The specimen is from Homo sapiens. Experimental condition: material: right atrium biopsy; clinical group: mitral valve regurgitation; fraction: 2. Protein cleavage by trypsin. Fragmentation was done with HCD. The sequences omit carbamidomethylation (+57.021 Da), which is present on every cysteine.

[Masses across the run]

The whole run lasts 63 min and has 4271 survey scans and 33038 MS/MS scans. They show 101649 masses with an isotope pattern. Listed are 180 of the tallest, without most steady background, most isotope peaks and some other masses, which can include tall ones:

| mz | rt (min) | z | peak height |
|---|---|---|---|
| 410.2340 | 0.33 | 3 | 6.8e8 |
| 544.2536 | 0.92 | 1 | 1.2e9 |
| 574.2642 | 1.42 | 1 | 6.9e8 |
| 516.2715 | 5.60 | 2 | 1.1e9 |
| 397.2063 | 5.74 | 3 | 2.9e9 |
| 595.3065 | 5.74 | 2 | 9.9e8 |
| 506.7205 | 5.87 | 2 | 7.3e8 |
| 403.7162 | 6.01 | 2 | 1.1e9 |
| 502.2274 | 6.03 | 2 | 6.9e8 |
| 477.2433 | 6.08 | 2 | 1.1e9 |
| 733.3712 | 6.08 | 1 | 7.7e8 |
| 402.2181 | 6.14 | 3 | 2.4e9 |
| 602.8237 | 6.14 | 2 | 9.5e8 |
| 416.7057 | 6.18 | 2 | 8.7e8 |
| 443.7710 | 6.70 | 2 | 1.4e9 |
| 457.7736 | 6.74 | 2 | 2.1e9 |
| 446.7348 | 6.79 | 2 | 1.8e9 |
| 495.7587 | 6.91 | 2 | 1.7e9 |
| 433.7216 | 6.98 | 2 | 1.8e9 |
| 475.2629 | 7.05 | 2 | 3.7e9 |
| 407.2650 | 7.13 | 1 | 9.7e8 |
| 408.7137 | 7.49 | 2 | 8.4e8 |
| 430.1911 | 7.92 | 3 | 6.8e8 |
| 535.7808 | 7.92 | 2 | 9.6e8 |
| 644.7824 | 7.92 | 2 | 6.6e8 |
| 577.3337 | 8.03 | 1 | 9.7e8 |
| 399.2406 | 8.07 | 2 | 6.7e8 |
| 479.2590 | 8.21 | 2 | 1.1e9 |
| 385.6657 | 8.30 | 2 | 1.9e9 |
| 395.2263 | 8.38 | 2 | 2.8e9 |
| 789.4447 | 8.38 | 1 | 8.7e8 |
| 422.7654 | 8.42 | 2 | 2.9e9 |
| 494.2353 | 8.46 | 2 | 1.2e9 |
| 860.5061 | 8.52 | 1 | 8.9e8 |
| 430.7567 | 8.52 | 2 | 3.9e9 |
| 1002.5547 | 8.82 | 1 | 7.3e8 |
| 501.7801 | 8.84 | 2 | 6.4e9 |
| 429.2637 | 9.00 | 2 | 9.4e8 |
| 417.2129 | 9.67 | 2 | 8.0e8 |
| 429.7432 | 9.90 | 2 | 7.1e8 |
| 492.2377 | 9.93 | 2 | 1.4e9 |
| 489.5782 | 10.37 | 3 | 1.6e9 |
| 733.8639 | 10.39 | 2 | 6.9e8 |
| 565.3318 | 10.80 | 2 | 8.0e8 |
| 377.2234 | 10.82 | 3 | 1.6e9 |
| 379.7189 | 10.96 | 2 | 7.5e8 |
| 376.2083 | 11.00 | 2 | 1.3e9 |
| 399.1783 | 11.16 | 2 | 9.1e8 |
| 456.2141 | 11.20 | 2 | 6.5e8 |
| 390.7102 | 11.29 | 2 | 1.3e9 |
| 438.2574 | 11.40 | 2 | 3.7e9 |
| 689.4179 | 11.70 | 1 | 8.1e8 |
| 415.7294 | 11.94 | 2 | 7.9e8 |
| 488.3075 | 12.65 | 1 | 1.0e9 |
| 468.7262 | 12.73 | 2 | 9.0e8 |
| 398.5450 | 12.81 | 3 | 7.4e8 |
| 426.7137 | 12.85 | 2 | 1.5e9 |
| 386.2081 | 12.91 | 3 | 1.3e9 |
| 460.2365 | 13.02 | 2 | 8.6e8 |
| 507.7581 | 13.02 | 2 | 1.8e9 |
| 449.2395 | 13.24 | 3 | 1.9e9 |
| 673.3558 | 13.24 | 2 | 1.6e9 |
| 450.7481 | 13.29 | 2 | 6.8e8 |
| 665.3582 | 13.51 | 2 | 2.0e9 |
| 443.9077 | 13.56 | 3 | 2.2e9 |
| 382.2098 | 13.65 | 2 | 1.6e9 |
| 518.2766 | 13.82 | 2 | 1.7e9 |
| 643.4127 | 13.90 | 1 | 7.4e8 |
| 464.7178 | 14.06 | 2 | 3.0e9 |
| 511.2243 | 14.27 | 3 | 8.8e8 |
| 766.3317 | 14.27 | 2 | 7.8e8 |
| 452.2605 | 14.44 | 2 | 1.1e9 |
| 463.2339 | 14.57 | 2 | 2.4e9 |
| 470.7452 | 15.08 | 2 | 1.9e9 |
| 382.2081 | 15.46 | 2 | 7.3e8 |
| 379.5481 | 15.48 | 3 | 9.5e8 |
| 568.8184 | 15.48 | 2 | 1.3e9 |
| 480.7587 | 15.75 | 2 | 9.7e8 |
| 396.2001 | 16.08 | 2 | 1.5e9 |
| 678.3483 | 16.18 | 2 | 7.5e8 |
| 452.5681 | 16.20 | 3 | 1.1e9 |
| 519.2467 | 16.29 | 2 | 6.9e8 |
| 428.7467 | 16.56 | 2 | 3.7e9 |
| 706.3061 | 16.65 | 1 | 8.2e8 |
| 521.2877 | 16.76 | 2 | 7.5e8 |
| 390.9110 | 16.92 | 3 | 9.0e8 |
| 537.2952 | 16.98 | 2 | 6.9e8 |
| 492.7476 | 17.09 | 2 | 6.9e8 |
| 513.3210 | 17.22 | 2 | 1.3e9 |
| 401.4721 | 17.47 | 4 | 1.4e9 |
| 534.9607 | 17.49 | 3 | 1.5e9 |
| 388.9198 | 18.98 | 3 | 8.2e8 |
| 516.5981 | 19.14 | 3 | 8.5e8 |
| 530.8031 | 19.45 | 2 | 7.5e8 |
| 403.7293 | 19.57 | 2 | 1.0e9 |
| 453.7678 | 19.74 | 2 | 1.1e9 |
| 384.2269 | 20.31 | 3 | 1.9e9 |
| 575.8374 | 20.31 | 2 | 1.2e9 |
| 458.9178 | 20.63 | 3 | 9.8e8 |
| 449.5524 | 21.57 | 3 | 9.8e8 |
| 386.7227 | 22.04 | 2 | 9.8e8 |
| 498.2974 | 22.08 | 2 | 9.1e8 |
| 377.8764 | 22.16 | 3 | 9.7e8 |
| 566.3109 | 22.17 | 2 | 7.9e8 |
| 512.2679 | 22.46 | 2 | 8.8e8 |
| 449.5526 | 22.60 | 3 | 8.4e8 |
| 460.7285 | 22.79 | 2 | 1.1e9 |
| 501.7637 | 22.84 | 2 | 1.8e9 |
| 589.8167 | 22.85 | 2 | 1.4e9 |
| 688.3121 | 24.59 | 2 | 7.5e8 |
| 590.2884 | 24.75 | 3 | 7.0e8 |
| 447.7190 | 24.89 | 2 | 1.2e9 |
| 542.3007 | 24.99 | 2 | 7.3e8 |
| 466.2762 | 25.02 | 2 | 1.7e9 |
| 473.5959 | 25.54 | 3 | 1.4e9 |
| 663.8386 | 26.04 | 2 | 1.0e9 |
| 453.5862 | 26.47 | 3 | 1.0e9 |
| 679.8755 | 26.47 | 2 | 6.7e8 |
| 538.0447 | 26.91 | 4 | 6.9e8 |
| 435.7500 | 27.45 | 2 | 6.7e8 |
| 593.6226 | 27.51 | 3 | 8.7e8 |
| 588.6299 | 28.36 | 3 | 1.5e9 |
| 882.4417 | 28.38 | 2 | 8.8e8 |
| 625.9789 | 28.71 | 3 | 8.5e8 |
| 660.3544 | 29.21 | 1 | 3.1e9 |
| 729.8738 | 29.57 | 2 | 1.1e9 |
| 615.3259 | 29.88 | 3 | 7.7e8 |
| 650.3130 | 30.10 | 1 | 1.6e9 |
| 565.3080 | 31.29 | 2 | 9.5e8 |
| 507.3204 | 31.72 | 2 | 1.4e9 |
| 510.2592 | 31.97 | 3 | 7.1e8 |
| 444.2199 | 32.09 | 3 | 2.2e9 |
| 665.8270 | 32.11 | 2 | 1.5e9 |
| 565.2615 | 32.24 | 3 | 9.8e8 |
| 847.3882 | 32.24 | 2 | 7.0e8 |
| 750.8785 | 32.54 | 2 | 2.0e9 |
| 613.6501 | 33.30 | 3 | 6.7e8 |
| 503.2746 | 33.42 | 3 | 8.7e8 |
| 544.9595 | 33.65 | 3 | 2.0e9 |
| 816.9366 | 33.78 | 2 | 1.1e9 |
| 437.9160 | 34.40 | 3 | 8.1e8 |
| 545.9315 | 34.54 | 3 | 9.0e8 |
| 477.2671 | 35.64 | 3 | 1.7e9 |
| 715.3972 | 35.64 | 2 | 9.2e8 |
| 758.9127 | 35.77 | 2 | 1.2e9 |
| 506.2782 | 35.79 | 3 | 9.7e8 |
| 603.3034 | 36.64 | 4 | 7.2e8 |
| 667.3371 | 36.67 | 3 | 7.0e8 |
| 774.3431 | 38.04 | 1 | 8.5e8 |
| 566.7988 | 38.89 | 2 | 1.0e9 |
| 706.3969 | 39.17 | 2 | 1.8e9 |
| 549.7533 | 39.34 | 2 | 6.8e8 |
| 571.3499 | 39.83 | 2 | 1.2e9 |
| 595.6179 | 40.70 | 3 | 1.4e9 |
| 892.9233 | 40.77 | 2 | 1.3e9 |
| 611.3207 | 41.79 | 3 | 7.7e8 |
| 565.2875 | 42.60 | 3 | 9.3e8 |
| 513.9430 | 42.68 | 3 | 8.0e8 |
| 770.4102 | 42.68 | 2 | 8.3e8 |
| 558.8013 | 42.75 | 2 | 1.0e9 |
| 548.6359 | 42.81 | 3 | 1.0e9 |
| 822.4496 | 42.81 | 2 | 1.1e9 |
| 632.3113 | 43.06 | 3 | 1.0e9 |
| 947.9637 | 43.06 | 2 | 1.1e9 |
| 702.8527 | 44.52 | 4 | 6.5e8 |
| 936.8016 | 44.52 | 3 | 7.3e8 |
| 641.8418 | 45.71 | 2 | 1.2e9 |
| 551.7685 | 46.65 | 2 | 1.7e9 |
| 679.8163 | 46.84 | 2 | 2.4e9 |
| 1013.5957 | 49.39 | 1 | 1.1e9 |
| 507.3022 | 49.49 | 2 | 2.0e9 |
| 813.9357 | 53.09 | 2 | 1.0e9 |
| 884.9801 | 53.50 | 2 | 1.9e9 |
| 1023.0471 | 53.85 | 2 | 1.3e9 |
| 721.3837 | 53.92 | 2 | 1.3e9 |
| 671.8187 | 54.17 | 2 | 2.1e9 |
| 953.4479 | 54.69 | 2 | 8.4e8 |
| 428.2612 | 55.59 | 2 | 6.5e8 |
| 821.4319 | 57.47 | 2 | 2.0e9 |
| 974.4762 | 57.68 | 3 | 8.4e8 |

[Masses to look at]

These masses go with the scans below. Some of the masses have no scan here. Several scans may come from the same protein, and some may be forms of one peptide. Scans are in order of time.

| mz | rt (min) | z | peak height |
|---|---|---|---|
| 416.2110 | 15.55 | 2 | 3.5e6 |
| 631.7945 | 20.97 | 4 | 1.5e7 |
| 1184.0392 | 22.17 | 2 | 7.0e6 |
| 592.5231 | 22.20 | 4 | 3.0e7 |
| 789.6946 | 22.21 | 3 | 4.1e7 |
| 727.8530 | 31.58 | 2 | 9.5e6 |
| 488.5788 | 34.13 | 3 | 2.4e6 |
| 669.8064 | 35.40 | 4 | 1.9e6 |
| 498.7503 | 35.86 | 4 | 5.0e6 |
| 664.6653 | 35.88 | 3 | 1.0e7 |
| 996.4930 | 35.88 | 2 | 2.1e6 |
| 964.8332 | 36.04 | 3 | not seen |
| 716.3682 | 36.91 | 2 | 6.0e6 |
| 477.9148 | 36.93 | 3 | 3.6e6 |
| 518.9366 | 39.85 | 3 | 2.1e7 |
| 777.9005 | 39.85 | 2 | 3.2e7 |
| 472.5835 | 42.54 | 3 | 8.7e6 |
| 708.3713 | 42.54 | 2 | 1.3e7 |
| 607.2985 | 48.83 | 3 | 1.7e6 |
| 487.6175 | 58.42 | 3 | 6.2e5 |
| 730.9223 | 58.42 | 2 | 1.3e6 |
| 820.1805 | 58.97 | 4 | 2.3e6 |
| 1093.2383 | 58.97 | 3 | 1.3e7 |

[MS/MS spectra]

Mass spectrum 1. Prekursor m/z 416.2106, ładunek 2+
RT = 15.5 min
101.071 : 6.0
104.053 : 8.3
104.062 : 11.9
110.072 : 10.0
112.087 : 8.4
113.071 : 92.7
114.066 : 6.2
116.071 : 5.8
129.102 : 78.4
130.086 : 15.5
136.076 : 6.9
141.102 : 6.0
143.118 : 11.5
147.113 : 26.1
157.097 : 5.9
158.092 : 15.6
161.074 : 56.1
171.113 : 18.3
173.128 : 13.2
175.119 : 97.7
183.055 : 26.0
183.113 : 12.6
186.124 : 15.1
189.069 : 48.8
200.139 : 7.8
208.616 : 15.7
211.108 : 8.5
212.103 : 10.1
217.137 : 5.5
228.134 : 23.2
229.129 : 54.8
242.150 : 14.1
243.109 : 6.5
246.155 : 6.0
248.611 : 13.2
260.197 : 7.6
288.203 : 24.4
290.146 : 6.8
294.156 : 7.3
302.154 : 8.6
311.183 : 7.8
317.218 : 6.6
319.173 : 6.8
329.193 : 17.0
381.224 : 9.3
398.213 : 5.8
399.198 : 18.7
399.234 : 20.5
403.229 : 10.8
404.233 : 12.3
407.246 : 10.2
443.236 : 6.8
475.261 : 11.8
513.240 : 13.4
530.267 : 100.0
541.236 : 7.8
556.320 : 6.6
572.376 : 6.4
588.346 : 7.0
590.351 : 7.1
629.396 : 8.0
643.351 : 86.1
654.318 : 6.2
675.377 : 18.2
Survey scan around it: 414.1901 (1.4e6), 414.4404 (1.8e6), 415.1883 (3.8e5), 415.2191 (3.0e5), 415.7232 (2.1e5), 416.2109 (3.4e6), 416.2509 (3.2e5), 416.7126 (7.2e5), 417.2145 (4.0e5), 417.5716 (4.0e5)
Peptide matches:
1) GMLNPGRS (prob. 60%)
2) something unlisted (prob. 40%)
From: Transmembrane protein 177 (TMEM177, Q53S58), if the peptide is right
Ion assignments:
104.053 → imm M
112.087 → imm R-NH3
161.074 → a2
189.069 → b2
208.616 → y4++
302.154 → b3
311.183 → int. PGR
319.173 → y3
398.213 → y4-H2O
399.198 → y4-NH3
530.267 → y5
643.351 → y6

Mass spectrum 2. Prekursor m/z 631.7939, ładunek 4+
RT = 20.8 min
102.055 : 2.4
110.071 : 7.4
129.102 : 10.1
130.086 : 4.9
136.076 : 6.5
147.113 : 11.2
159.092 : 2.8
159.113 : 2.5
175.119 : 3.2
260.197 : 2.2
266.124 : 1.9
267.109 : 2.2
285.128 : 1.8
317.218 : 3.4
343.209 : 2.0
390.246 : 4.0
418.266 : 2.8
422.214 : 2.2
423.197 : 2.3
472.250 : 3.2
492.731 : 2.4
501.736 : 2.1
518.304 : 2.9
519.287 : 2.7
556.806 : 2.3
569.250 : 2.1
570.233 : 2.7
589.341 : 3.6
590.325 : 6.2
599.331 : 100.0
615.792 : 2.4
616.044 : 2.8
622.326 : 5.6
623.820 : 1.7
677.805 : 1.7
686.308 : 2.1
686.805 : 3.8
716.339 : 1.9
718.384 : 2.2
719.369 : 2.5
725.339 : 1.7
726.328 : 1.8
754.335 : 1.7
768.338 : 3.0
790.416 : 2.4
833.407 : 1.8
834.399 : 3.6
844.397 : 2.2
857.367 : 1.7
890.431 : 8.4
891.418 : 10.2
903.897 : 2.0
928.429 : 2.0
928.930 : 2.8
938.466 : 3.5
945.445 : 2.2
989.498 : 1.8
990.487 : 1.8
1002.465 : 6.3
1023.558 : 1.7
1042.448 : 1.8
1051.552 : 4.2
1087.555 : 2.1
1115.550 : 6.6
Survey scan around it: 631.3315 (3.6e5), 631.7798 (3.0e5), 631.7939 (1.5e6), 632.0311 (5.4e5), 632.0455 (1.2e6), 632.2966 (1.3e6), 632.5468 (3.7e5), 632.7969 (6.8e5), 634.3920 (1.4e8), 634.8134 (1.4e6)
Peptide matches:
1) HQ(deam)GVM(ox)VGMGQKDSYVGDEAQSKR (prob. 70%)
2) HQGVM(ox)VGMGQ(deam)KDSYVGDEAQSKR (prob. 10%)
3) something unlisted (prob. 20%)
From: Actin, alpha cardiac muscle 1 (ACTC1, P68032) (or a close relative), if the peptide is right
Ion assignments under the best match:
102.055 → imm E
110.071 → imm H
136.076 → imm Y
175.119 → y1
267.109 → b2
390.246 → y3
423.197 → b4
518.304 → y4
570.233 → b5
589.341 → y5
615.792 → parent-CH4SO++++
616.044 → parent-CH4SO++++ iso1
677.805 → y12++
686.805 → b13++
718.384 → y6
726.328 → b7
768.338 → b14++
833.407 → y7
834.399 → y15++
857.367 → b8
890.431 → y8
891.418 → y16-NH3++
903.897 → b17++
928.429 → y17++
928.930 → y17++ iso1
989.498 → y9
1042.448 → b10

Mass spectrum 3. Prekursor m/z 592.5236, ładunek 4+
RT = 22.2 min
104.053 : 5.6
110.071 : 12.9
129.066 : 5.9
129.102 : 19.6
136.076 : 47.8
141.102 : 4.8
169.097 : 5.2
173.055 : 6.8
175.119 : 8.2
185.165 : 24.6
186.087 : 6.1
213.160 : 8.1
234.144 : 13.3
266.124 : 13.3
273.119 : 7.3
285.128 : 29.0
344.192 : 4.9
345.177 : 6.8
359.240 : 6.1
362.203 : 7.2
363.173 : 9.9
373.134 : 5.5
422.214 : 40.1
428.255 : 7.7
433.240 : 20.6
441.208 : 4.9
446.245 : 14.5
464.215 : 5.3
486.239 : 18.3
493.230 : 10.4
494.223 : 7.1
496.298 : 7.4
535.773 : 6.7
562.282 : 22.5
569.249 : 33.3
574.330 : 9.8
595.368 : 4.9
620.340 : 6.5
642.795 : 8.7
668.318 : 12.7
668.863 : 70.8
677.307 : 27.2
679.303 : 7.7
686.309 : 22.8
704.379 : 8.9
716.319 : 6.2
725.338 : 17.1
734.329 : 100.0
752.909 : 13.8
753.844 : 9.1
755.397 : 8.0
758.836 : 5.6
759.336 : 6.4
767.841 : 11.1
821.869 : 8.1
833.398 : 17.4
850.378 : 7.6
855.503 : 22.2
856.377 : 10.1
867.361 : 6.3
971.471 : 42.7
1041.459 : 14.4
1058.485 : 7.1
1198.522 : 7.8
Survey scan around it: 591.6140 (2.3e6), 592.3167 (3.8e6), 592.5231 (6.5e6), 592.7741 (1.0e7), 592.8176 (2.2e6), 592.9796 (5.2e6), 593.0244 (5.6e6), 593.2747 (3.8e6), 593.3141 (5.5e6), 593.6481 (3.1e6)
Peptide matches:
1) HQGVM(ox)VGMGQKDSYVGDEAQSK (prob. 99%)
From: Actin, alpha cardiac muscle 1 (ACTC1, P68032) (or a close relative)
Ion assignments:
104.053 → imm M
110.071 → imm H
129.102 → y1-H2O
136.076 → imm Y
173.055 → int. GD
234.144 → y2
266.124 → b2
285.128 → b5++
344.192 → y3-H2O
345.177 → y3-NH3
362.203 → y3
363.173 → b7++
373.134 → int. GDEA
422.214 → b4
433.240 → y4
494.223 → int. KDSY
562.282 → y5
569.249 → b5
642.795 → b12++
668.318 → b6
677.307 → y6
686.309 → b13++
716.319 → y7-H2O
725.338 → b7
734.329 → y7
758.836 → b14-H2O++
759.336 → b14-H2O++ iso1
767.841 → b14++
821.869 → y15++
833.398 → y8
850.378 → y16++
856.377 → b8
1041.459 → b10
1198.522 → y11
Probably co-isolated: AGGSPAPGPETPAISPSKR (3+, m/z 592.98): b2 129.066, y1 175.119, b3 186.087, b4 273.119, b6 441.208, y5 574.330, y8 855.503

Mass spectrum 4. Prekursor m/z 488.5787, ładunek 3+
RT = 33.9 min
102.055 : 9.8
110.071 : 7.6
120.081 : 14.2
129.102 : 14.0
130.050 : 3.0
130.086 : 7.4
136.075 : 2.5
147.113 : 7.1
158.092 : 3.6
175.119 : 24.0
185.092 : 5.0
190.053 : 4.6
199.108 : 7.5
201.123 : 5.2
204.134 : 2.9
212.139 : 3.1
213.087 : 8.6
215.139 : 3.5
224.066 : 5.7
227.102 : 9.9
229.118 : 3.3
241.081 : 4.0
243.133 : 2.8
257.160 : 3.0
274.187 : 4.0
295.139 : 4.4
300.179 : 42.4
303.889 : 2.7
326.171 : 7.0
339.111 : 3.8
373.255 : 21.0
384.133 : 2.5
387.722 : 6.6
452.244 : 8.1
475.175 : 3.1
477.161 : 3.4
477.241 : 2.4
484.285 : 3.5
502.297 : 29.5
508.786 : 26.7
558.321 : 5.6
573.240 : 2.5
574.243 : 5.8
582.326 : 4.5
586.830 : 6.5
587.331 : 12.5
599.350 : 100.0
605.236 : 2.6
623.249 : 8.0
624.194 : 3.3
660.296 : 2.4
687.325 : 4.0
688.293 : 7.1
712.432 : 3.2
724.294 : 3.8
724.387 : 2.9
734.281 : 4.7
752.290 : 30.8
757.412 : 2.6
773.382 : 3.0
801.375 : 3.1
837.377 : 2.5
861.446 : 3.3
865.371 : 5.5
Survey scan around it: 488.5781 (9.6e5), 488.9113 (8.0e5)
Peptide matches:
1) KM(ox)W(diox)EELPEVVR (prob. 90%)
From: D-beta-hydroxybutyrate dehydrogenase, mitochondrial (BDH1, Q02338)
Ion assignments:
102.055 → imm E
158.092 → y1-NH3
175.119 → y1
199.108 → int. PE-CO
201.123 → int. EV-CO
212.139 → b2-CH4SO
215.139 → int. EL-CO
227.102 → int. PE
229.118 → int. EV
243.133 → int. EL
257.160 → y2-NH3
274.187 → y2
300.179 → y5++
326.171 → int. PEV
373.255 → y3
477.161 → int. W(diox)EE
484.285 → y4-H2O
502.297 → y4
582.326 → y5-NH3
599.350 → y5
605.236 → b4-H2O
623.249 → b4
624.194 → int. M(ox)W(diox)EE
688.293 → b5-CH4SO
712.432 → y6
724.294 → a5
734.281 → b5-H2O
752.290 → b5
801.375 → b6-CH4SO
837.377 → a6
865.371 → b6

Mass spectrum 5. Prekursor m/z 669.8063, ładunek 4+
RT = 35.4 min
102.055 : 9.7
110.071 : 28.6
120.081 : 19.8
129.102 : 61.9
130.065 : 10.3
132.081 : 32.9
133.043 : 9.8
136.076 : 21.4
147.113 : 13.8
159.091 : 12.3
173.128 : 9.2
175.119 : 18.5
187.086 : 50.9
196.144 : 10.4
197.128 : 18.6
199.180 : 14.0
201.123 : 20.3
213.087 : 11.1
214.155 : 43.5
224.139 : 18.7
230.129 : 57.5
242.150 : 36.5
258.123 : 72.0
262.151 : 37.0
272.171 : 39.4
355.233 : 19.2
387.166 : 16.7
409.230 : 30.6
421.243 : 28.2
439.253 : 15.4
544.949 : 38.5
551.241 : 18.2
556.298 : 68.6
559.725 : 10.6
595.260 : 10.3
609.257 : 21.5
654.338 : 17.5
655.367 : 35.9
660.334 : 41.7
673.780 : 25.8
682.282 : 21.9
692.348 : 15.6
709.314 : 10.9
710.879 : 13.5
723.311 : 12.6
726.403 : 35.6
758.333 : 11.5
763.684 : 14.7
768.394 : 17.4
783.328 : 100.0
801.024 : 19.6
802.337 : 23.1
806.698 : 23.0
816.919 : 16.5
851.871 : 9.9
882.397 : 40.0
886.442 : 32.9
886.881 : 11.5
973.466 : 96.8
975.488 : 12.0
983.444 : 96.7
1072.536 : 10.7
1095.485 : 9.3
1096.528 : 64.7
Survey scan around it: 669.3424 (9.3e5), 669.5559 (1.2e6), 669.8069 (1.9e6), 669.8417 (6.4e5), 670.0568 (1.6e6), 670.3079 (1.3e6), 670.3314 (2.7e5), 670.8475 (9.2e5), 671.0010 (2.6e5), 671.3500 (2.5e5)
Peptide matches:
1) AWEVDTCRGHYNNVSCAVFHPR via the M+1 peak (prob. 99%)
From: Coatomer subunit alpha (COPA, P53621)
Ion assignments:
102.055 → imm E
110.071 → imm H
120.081 → imm F
133.043 → imm C(cam)
136.076 → imm Y
159.091 → imm W
175.119 → y1
230.129 → a2
258.123 → b2
272.171 → y2
387.166 → b3
409.230 → y3
556.298 → y4
655.367 → y5
726.403 → y6
763.684 → y19+++
802.337 → b13++
806.698 → y20+++
851.871 → b14++
886.442 → y7
886.881 → b15-NH3++
973.466 → y8
1072.536 → y9
1095.485 → y18++

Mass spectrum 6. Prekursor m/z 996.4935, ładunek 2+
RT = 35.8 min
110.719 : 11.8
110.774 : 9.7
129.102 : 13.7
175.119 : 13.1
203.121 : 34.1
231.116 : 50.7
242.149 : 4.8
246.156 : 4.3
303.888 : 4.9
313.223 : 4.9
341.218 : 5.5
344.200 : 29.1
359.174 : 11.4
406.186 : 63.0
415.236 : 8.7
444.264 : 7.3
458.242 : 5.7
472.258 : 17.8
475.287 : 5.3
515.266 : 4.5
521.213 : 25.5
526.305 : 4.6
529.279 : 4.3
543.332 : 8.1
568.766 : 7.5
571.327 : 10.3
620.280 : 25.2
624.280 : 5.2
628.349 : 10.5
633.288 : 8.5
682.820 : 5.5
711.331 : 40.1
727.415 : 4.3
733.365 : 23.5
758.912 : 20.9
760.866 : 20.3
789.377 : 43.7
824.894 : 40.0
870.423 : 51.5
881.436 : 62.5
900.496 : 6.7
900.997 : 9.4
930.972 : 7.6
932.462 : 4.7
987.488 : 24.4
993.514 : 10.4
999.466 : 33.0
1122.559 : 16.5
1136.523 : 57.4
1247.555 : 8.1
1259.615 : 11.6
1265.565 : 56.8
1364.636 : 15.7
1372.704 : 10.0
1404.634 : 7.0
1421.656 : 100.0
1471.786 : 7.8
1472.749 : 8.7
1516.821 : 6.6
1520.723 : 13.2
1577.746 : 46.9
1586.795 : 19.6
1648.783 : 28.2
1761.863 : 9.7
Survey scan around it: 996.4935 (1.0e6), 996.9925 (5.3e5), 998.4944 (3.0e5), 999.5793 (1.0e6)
Peptide matches:
1) MVLAGVGVEHEHLVDCAR (prob. 99%)
From: Mitochondrial-processing peptidase subunit alpha (PMPCA, Q10713)
Ion assignments:
175.119 → y1
203.121 → a2
231.116 → b2
242.149 → int. LAG
246.156 → y2
341.218 → int. VLAG
344.200 → b3
406.186 → y3
415.236 → b4
444.264 → a5
472.258 → b5
521.213 → y4
543.332 → a6
568.766 → y9++
571.327 → b6
620.280 → y5
624.280 → y10-H2O++
628.349 → b7
633.288 → y10++
682.820 → y11++
711.331 → y12++
727.415 → b8
733.365 → y6
760.866 → y13++
789.377 → y14++
824.894 → y15++
870.423 → y7
881.436 → y16++
930.972 → y17++
987.488 → parent-H2O++
993.514 → b10
999.466 → y8
1122.559 → b11
1136.523 → y9
1247.555 → y10-H2O
1259.615 → b12
1265.565 → y10
1364.636 → y11
1372.704 → b13
1404.634 → y12-NH3
1421.656 → y12
1520.723 → y13
1577.746 → y14
1586.795 → b15
1648.783 → y15
1761.863 → y16

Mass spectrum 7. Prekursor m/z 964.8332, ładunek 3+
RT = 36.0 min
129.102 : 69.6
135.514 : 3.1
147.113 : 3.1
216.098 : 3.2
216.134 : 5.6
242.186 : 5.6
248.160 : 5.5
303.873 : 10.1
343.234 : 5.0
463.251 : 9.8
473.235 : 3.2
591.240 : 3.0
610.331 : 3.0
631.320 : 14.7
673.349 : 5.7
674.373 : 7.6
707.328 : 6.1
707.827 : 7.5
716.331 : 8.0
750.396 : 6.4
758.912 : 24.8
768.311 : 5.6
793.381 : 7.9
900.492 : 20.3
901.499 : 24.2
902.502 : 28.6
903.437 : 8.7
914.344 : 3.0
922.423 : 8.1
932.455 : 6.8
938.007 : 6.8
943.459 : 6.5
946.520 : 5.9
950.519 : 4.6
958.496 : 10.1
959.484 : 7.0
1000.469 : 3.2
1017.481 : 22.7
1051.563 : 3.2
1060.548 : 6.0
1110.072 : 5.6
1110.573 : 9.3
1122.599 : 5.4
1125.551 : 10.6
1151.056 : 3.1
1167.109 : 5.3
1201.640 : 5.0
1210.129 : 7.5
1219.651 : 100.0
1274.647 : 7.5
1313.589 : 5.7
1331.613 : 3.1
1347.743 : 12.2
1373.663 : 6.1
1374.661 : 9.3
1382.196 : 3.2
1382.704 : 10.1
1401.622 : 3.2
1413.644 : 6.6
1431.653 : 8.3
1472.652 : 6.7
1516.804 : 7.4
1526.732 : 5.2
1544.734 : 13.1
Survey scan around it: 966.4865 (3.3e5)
Peptide matches:
1) KSQESLTENPSETLKPATSISSISQTK via the M+1 peak (prob. 99%)
From: Neurobeachin (NBEA, Q8NFP9)
Ion assignments:
129.102 → y1-H2O
147.113 → y1
216.098 → int. SQ
216.134 → b2
242.186 → int. LK
248.160 → y2
343.234 → int. TLK
463.251 → y4
473.235 → b4
610.331 → y12++
673.349 → b6
674.373 → y13++
707.328 → b13-H2O++
707.827 → b13-H2O++ iso1
716.331 → b13++
750.396 → y7
903.437 → b8
938.007 → y18++
950.519 → y9
958.496 → parent-H2O+++
1017.481 → b9
1051.563 → y10
1110.072 → y21++
1110.573 → y21++ iso1
1122.599 → y11
1201.640 → y12-H2O
1210.129 → y23++
1219.651 → y12
1274.647 → y24++
1313.589 → b12-NH3
1347.743 → y13
1382.196 → y26++
1382.704 → y26++ iso1
1413.644 → b13-H2O
1431.653 → b13
1526.732 → b14-H2O
1544.734 → b14

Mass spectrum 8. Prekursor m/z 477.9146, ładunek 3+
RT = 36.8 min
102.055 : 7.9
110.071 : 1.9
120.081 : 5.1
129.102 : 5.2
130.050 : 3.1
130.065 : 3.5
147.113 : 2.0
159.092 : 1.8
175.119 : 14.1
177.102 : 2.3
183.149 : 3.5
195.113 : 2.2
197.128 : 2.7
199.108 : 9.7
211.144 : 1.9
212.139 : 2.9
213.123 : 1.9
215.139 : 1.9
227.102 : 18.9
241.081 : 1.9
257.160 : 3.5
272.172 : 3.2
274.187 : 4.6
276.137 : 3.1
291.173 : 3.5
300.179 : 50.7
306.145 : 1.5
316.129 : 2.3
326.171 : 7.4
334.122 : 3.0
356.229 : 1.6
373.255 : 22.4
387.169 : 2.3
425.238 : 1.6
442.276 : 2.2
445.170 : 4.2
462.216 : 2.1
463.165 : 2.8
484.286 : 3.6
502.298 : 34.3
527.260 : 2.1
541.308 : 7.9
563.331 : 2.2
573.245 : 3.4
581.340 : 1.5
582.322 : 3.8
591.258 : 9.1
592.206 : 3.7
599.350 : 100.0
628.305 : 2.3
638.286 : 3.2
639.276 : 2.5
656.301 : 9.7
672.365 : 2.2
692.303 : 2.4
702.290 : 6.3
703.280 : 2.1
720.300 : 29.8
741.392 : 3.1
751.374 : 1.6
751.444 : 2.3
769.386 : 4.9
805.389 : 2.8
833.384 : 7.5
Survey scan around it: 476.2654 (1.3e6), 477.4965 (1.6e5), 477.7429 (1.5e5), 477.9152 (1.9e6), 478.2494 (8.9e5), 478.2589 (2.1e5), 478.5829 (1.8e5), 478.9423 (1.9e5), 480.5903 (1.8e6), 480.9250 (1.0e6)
Compared with scan 4, this peptide measures about 31.99 Da lighter. Shared peaks include that scan's y1, y2, y3, y4, y5 and y5++. Shifted by that mass: that scan's b4 to 591.258, b5 to 720.300, b6 to 833.384.
Peptide matches:
1) KM(ox)WEELPEVVR (prob. 99%)
From: D-beta-hydroxybutyrate dehydrogenase, mitochondrial (BDH1, Q02338)
Ion assignments:
102.055 → imm E
159.092 → imm W
175.119 → y1
183.149 → int. LP-CO
199.108 → int. PE-CO
211.144 → int. LP
212.139 → b2-CH4SO
227.102 → int. PE
257.160 → y2-NH3
274.187 → y2
276.137 → b2
291.173 → y5-H2O++
300.179 → y5++
316.129 → int. WE
326.171 → int. PEV
334.122 → int. M(ox)W
356.229 → y3-NH3
373.255 → y3
425.238 → int. PEVV
445.170 → int. WEE
462.216 → b3
463.165 → int. M(ox)WE
484.286 → y4-H2O
502.298 → y4
527.260 → b4-CH4SO
573.245 → b4-H2O
581.340 → y5-H2O
582.322 → y5-NH3
591.258 → b4
592.206 → int. M(ox)WEE
599.350 → y5
656.301 → b5-CH4SO
692.303 → a5
702.290 → b5-H2O
703.280 → b5-NH3
720.300 → b5
769.386 → b6-CH4SO
805.389 → a6
833.384 → b6

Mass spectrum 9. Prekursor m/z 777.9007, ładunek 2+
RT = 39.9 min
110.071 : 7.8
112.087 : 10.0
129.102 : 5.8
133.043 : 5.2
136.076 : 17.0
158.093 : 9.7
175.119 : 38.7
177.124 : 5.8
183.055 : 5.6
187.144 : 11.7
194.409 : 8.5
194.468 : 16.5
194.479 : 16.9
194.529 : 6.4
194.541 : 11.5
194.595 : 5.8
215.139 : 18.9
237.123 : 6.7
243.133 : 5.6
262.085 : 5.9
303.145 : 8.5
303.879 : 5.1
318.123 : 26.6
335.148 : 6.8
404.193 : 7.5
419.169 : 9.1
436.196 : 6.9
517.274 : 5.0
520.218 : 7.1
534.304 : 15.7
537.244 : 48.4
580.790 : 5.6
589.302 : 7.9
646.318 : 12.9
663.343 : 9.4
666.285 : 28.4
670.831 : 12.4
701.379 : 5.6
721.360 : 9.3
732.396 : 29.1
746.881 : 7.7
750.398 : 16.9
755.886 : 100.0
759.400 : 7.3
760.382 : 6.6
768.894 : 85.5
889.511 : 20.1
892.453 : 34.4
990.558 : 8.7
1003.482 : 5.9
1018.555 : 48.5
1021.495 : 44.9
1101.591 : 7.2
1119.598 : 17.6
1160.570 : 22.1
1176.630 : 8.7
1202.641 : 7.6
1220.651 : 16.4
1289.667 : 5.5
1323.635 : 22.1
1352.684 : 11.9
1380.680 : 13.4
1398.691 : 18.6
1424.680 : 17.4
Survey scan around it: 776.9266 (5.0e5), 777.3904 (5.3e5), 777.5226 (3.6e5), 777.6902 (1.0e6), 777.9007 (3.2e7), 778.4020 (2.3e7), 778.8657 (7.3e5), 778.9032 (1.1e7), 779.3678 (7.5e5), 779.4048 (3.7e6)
Peptide matches:
1) ITYRELLETTCR (prob. 99%)
From: Acetyl-coenzyme A synthetase 2-like, mitochondrial (ACSS1, Q9NUB1)
Ion assignments:
112.087 → imm R-NH3
133.043 → imm C(cam)
136.076 → imm Y
158.093 → y1-NH3
175.119 → y1
187.144 → a2
215.139 → b2
243.133 → int. EL
262.085 → int. TC
318.123 → y2-NH3
335.148 → y2
419.169 → y3-NH3
436.196 → y3
517.274 → b4-NH3
520.218 → y4-NH3
534.304 → b4
537.244 → y4
580.790 → y9-NH3++
589.302 → y9++
646.318 → b5-NH3
663.343 → b5
666.285 → y5
670.831 → y10++
721.360 → y11++
759.400 → b6-NH3
768.894 → parent-H2O++
889.511 → b7
892.453 → y7
990.558 → a8
1003.482 → y8-H2O
1018.555 → b8
1021.495 → y8
1101.591 → b9-H2O
1119.598 → b9
1160.570 → y9-NH3
1202.641 → b10-H2O
1220.651 → b10
1323.635 → y10-NH3
1352.684 → a11
1380.680 → b11
1424.680 → y11-NH3

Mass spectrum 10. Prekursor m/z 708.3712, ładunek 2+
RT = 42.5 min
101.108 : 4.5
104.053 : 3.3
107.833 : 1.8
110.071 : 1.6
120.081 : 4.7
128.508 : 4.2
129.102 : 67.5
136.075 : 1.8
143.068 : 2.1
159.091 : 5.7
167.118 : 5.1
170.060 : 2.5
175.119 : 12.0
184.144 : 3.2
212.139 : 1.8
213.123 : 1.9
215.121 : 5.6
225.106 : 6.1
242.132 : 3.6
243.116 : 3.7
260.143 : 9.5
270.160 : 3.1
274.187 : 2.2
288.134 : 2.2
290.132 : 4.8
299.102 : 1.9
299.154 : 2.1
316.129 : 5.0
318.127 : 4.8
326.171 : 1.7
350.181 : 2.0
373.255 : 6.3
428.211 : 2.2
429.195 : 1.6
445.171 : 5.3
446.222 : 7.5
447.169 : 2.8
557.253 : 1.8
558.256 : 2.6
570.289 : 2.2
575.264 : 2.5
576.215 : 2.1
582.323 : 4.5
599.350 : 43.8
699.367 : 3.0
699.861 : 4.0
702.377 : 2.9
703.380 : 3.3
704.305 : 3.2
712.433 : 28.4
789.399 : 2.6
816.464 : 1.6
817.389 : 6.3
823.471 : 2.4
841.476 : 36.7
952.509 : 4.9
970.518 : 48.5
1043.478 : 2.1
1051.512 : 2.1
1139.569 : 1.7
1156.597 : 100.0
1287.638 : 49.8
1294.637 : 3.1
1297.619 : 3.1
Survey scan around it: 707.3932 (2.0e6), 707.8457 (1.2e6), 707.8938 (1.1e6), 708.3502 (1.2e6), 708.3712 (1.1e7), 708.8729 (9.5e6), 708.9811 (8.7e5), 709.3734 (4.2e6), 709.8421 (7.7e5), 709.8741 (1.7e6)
Compared with scan 8, the neutral mass is about 15.99 Da lighter. The peaks in common include that scan's y1, y2, y3 and y5. Shifted by that mass: that scan's b2 to 260.143, b3 to 446.222, b4 to 575.264, b5 to 704.305, b6 to 817.389.
Peptide matches:
1) KMWEELPEVVR (prob. 99%)
From: D-beta-hydroxybutyrate dehydrogenase, mitochondrial (BDH1, Q02338)
Ion assignments:
101.108 → a1
104.053 → imm M
159.091 → imm W
175.119 → y1
242.132 → b2-H2O
243.116 → b2-NH3
260.143 → b2
274.187 → y2
288.134 → int. WE-CO
290.132 → int. MW-CO
316.129 → int. WE
318.127 → int. MW
326.171 → int. PEV
373.255 → y3
428.211 → b3-H2O
429.195 → b3-NH3
445.171 → int. WEE
446.222 → b3
447.169 → int. MWE
557.253 → b4-H2O
558.256 → int. WEEL
570.289 → y9-NH3++
575.264 → b4
576.215 → int. MWEE
582.323 → y5-NH3
599.350 → y5
699.367 → parent-H2O++
699.861 → parent-NH3++
704.305 → b5
712.433 → y6
789.399 → a6
817.389 → b6
823.471 → y7-H2O
841.476 → y7
952.509 → y8-H2O
970.518 → y8
1043.478 → b8
1139.569 → y9-NH3
1156.597 → y9
1287.638 → y10

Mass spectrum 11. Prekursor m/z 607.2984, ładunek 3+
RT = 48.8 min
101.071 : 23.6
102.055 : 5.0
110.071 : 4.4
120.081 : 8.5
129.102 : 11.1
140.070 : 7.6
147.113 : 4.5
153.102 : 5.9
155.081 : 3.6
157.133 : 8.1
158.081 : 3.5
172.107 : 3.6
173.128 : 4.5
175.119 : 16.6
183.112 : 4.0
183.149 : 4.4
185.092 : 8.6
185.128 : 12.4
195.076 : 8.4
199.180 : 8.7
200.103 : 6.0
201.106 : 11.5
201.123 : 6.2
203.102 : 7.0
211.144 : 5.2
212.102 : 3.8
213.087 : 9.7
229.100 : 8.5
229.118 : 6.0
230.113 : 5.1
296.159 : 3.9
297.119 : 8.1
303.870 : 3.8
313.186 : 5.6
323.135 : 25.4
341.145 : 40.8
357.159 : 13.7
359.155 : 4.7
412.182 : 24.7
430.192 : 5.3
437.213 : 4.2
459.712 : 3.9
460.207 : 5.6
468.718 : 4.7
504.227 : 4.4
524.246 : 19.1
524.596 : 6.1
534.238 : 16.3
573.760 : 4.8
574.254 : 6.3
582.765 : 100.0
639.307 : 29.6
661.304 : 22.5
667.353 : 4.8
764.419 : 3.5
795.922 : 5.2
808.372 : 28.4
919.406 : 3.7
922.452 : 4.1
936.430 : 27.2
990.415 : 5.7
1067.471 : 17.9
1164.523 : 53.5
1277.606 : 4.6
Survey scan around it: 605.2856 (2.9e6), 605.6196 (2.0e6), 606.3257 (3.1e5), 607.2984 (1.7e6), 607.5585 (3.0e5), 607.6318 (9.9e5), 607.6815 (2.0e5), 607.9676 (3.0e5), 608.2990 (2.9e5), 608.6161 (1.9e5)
Peptide matches:
1) ETQAILPMQFHSFDR (prob. 99%)
From: Neurobeachin (NBEA, Q8NFP9)
Ion assignments:
101.071 → imm Q
102.055 → a1
110.071 → imm H
120.081 → imm F
157.133 → int. AI-CO
172.107 → int. QA-CO
175.119 → y1
183.149 → int. LP-CO
185.128 → int. AI
200.103 → int. QA
201.106 → int. PM-CO
203.102 → a2
211.144 → int. LP
212.102 → int. TQ-H2O
213.087 → b2-H2O
229.100 → int. PM
230.113 → int. TQ
313.186 → int. QAI
341.145 → b3-H2O
357.159 → int. PMQ
359.155 → b3
412.182 → b4-H2O
430.192 → b4
437.213 → y3
459.712 → y7-H2O++
460.207 → y7-NH3++
468.718 → y7++
504.227 → int. PMQF
524.246 → y4
534.238 → y8++
573.760 → y9-H2O++
574.254 → y9-NH3++
582.765 → y9++
639.307 → y10++
661.304 → y5
808.372 → y6
919.406 → y7-NH3
936.430 → y7
1067.471 → y8
1164.523 → y9
1277.606 → y10

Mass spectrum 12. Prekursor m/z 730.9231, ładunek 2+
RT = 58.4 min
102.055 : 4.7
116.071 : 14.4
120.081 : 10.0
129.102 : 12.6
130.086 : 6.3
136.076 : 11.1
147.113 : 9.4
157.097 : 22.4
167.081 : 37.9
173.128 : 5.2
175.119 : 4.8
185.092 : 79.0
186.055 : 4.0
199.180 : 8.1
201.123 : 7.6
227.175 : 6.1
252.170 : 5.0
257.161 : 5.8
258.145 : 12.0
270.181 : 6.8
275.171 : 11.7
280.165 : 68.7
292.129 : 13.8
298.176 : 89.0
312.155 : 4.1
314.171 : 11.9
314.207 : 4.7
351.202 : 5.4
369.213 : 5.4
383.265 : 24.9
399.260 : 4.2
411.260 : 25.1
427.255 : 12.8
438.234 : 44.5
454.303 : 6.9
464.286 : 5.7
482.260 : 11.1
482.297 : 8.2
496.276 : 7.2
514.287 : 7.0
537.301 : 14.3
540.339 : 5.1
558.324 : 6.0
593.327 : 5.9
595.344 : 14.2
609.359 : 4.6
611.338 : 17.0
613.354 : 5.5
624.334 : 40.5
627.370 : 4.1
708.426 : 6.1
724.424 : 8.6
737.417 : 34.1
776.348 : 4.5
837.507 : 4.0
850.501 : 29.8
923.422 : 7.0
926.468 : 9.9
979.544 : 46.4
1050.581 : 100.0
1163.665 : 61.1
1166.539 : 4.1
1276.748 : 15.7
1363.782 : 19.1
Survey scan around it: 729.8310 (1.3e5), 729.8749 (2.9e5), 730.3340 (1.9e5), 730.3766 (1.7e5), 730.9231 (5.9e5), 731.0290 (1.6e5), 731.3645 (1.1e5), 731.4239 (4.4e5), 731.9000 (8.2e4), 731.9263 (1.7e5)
Peptide matches:
1) PSIIAEILSVYQK (prob. 99%)
From: Acetyl-coenzyme A synthetase 2-like, mitochondrial (ACSS1, Q9NUB1)
Ion assignments:
102.055 → imm E
129.102 → y1-H2O
130.086 → y1-NH3
136.076 → imm Y
147.113 → y1
157.097 → a2
167.081 → b2-H2O
173.128 → int. SI-CO
185.092 → b2
199.180 → int. II-CO
201.123 → int. SI
227.175 → int. II
257.161 → y2-H2O
258.145 → y2-NH3
270.181 → a3
275.171 → y2
280.165 → b3-H2O
292.129 → int. YQ
298.176 → b3
314.171 → int. IAE
314.207 → int. SII
369.213 → y6++
383.265 → a4
411.260 → b4
427.255 → int. IIAE
438.234 → y3
454.303 → a5
464.286 → b5-H2O
482.297 → b5
537.301 → y4
593.327 → b6-H2O
611.338 → b6
624.334 → y5
724.424 → b7
737.417 → y6
837.507 → b8
850.501 → y7
979.544 → y8
1050.581 → y9
1163.665 → y10
1276.748 → y11
1363.782 → y12

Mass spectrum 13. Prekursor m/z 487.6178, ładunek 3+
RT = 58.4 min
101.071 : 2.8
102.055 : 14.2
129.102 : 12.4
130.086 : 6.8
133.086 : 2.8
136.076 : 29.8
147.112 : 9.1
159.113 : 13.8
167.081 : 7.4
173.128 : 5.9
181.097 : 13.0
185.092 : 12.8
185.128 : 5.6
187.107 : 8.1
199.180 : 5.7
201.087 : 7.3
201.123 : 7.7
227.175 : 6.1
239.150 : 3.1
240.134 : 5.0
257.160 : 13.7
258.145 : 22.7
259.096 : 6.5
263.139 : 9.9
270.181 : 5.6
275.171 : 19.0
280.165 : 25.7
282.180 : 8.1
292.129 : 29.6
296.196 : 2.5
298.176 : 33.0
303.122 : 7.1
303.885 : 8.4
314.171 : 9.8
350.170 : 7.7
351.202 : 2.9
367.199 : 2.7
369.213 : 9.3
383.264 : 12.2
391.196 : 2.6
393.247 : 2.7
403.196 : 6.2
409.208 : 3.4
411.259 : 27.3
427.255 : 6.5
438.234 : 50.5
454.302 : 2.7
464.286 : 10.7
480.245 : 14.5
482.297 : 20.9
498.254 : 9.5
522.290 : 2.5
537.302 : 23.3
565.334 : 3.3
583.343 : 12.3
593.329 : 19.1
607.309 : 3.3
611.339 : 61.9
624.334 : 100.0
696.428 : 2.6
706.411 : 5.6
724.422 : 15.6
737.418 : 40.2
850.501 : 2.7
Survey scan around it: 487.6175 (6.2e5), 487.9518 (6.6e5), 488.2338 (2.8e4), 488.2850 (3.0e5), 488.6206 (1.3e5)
The same neutral mass as scan 12, at another charge and at about the same time. Recurring here: that scan's y1, y2, y3, y4, y5, y6, y6++ and y7.
Peptide matches:
1) PSIIAEILSVYQK (prob. 99%)
From: Acetyl-coenzyme A synthetase 2-like, mitochondrial (ACSS1, Q9NUB1)
Ion assignments:
101.071 → imm Q
102.055 → imm E
129.102 → y1-H2O
130.086 → y1-NH3
136.076 → imm Y
147.112 → y1
159.113 → int. SV-CO
167.081 → b2-H2O
173.128 → int. SI-CO
185.092 → b2
185.128 → int. IA
187.107 → int. SV
199.180 → int. II-CO
201.087 → int. AE
201.123 → int. SI
227.175 → int. II
257.160 → y2-H2O
258.145 → y2-NH3
263.139 → int. VY
270.181 → a3
275.171 → y2
280.165 → b3-H2O
292.129 → int. YQ
298.176 → b3
314.171 → int. IAE
350.170 → int. SVY
369.213 → y6++
383.264 → a4
391.196 → int. VYQ
393.247 → b4-H2O
411.259 → b4
427.255 → int. IIAE
438.234 → y3
454.302 → a5
464.286 → b5-H2O
482.297 → b5
537.302 → y4
583.343 → a6
593.329 → b6-H2O
607.309 → y5-NH3
611.339 → b6
624.334 → y5
696.428 → a7
706.411 → b7-H2O
724.422 → b7
737.418 → y6
850.501 → y7

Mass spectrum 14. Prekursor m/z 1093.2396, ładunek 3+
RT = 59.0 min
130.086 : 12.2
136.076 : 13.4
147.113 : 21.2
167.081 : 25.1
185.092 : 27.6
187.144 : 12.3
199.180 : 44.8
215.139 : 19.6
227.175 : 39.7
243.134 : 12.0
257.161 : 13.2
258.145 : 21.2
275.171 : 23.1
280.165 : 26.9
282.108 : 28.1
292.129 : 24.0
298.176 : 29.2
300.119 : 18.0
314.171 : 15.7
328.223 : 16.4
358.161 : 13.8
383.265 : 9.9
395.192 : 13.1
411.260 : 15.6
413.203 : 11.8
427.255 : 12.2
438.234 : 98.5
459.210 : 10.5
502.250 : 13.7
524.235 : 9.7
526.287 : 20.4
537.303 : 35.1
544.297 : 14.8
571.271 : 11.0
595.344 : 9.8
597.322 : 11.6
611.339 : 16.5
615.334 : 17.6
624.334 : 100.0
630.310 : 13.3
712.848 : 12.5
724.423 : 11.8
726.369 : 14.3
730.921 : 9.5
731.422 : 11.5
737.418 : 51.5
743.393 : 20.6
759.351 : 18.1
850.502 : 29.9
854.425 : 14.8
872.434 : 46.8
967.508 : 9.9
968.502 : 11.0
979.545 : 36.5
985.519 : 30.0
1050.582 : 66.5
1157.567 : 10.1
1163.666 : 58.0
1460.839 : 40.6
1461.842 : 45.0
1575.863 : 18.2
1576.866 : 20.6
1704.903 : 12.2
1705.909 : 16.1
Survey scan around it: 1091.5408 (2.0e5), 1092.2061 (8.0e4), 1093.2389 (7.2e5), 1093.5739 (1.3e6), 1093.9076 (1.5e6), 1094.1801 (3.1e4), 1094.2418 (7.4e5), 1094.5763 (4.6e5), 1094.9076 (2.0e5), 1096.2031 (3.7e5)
Against scan 12, this peptide measures about 1816.87 Da heavier. Recurring here: that scan's y3, y4, y5, y6, y7, y8, y9 and y10.
Peptide matches:
1) IITSEAQELGDTTTLEDPSIIAEILSVYQK (prob. 99%)
From: Acetyl-coenzyme A synthetase 2-like, mitochondrial (ACSS1, Q9NUB1)
Ion assignments:
130.086 → y1-NH3
136.076 → imm Y
147.113 → y1
167.081 → int. PS-H2O
185.092 → int. PS
187.144 → int. IT-CO
199.180 → a2
215.139 → int. IT
227.175 → b2
243.134 → int. EL
257.161 → y2-H2O
258.145 → y2-NH3
275.171 → y2
280.165 → int. PSI-H2O
282.108 → int. DPS-H2O
292.129 → int. YQ
298.176 → int. PSI
300.119 → int. DPS
314.171 → int. IAE
328.223 → b3
358.161 → int. LED
411.260 → int. PSII
413.203 → int. DPSI
427.255 → int. IIAE
438.234 → y3
459.210 → int. TLED
526.287 → b5-H2O
537.303 → y4
544.297 → b5
597.322 → b6-H2O
611.339 → int. PSIIAE
615.334 → b6
624.334 → y5
726.369 → b7-NH3
730.921 → y13++
731.422 → y13++ iso1
737.418 → y6
743.393 → b7
850.502 → y7
854.425 → b8-H2O
872.434 → b8
967.508 → b9-H2O
979.545 → y8
985.519 → b9
1050.582 → y9
1157.567 → b11
1163.666 → y10
1460.839 → y13
1461.842 → y13 iso1
1575.863 → y14
1576.866 → y14 iso1
1704.903 → y15
1705.909 → y15 iso1

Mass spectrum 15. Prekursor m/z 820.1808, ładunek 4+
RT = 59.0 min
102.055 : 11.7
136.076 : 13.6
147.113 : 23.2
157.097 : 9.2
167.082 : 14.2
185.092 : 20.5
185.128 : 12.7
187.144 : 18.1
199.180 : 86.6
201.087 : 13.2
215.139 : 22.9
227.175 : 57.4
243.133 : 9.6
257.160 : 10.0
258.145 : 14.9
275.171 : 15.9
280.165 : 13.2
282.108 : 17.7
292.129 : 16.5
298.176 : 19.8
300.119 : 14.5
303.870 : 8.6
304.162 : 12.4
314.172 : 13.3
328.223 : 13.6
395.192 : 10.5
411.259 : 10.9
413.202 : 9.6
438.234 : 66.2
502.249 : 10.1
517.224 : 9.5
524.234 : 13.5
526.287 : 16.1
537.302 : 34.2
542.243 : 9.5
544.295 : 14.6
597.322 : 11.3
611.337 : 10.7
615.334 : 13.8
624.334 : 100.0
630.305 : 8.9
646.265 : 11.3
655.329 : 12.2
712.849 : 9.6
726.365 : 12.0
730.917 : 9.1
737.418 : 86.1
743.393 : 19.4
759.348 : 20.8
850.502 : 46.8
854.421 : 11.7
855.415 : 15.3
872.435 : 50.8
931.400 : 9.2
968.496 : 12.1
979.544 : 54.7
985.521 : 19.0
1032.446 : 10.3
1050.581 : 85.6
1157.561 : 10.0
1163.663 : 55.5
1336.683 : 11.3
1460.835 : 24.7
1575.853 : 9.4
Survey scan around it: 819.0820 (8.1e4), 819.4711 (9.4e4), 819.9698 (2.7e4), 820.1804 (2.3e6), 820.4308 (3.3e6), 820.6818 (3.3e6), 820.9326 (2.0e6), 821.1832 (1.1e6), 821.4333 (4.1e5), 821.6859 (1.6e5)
Same neutral mass as scan 14, at another charge and at about the same time. Recurring here: scan 14's y6, y7, y8, y9, y10, y13, y13++ and y14.
Peptide matches:
1) IITSEAQELGDTTTLEDPSIIAEILSVYQK (prob. 99%)
From: Acetyl-coenzyme A synthetase 2-like, mitochondrial (ACSS1, Q9NUB1)
Ion assignments:
102.055 → imm E
136.076 → imm Y
147.113 → y1
157.097 → int. PS-CO
167.082 → int. PS-H2O
185.092 → int. PS
185.128 → int. IA
187.144 → int. IT-CO
199.180 → a2
201.087 → int. EA
215.139 → int. IT
227.175 → b2
243.133 → int. EL
257.160 → y2-H2O
258.145 → y2-NH3
275.171 → y2
280.165 → int. PSI-H2O
282.108 → int. DPS-H2O
292.129 → int. YQ
298.176 → int. PSI
300.119 → int. DPS
314.172 → int. IAE
328.223 → b3
411.259 → int. PSII
413.202 → int. DPSI
438.234 → y3
526.287 → b5-H2O
537.302 → y4
544.295 → b5
597.322 → b6-H2O
611.337 → int. PSIIAE
615.334 → b6
624.334 → y5
726.365 → b7-NH3
730.917 → y13++
737.418 → y6
743.393 → b7
850.502 → y7
854.421 → b8-H2O
855.415 → b8-NH3
872.435 → b8
968.496 → b9-NH3
979.544 → y8
985.521 → b9
1050.581 → y9
1157.561 → b11
1163.663 → y10
1460.835 → y13
1575.853 → y14

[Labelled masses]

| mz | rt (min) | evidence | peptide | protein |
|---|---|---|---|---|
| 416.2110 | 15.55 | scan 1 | GMLNPGRS (uncertain) | TMEM177, if the peptide is right |
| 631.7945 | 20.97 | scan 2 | HQ(deam)GVM(ox)VGMGQKDSYVGDEAQSKR (uncertain) | ACTC1 (or a close relative), if the peptide is right |
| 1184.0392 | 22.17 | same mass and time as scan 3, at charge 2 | HQGVM(ox)VGMGQKDSYVGDEAQSK | ACTC1 (or a close relative) |
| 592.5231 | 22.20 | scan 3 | HQGVM(ox)VGMGQKDSYVGDEAQSK | ACTC1 (or a close relative) |
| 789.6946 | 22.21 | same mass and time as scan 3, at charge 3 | HQGVM(ox)VGMGQKDSYVGDEAQSK | ACTC1 (or a close relative) |
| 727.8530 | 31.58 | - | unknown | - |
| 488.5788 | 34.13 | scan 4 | KM(ox)W(diox)EELPEVVR | BDH1 |
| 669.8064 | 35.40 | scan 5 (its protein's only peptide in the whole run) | AWEVDTCRGHYNNVSCAVFHPR via the M+1 peak | COPA (rests on one peptide) |
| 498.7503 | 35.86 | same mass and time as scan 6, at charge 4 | MVLAGVGVEHEHLVDCAR | PMPCA |
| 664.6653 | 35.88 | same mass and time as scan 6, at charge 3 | MVLAGVGVEHEHLVDCAR | PMPCA |
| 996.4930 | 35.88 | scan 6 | MVLAGVGVEHEHLVDCAR | PMPCA |
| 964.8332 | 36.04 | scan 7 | KSQESLTENPSETLKPATSISSISQTK via the M+1 peak | NBEA |
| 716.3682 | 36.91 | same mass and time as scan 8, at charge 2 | KM(ox)WEELPEVVR | BDH1 |
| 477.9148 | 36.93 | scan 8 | KM(ox)WEELPEVVR | BDH1 |
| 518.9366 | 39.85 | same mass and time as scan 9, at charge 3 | ITYRELLETTCR | ACSS1 |
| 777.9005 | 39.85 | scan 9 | ITYRELLETTCR | ACSS1 |
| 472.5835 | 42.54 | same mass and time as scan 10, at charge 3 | KMWEELPEVVR | BDH1 |
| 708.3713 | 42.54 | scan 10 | KMWEELPEVVR | BDH1 |
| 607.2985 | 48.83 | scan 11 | ETQAILPMQFHSFDR | NBEA |
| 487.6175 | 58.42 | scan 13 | PSIIAEILSVYQK | ACSS1 |
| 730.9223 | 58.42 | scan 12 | PSIIAEILSVYQK | ACSS1 |
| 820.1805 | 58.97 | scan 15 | IITSEAQELGDTTTLEDPSIIAEILSVYQK | ACSS1 |
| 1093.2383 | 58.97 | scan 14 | IITSEAQELGDTTTLEDPSIIAEILSVYQK | ACSS1 |

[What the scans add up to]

- Scans 7 and 11: 2 peptides of Neurobeachin (NBEA, Q8NFP9). These scans cover residues 1713-1739 and 1775-1789 of its 2946 residues.
- Scans 9, 12, 13, 14 and 15: 3 peptides of Acetyl-coenzyme A synthetase 2-like, mitochondrial (ACSS1, Q9NUB1). These scans cover residues 141-152 and 651-680 of its 689 residues.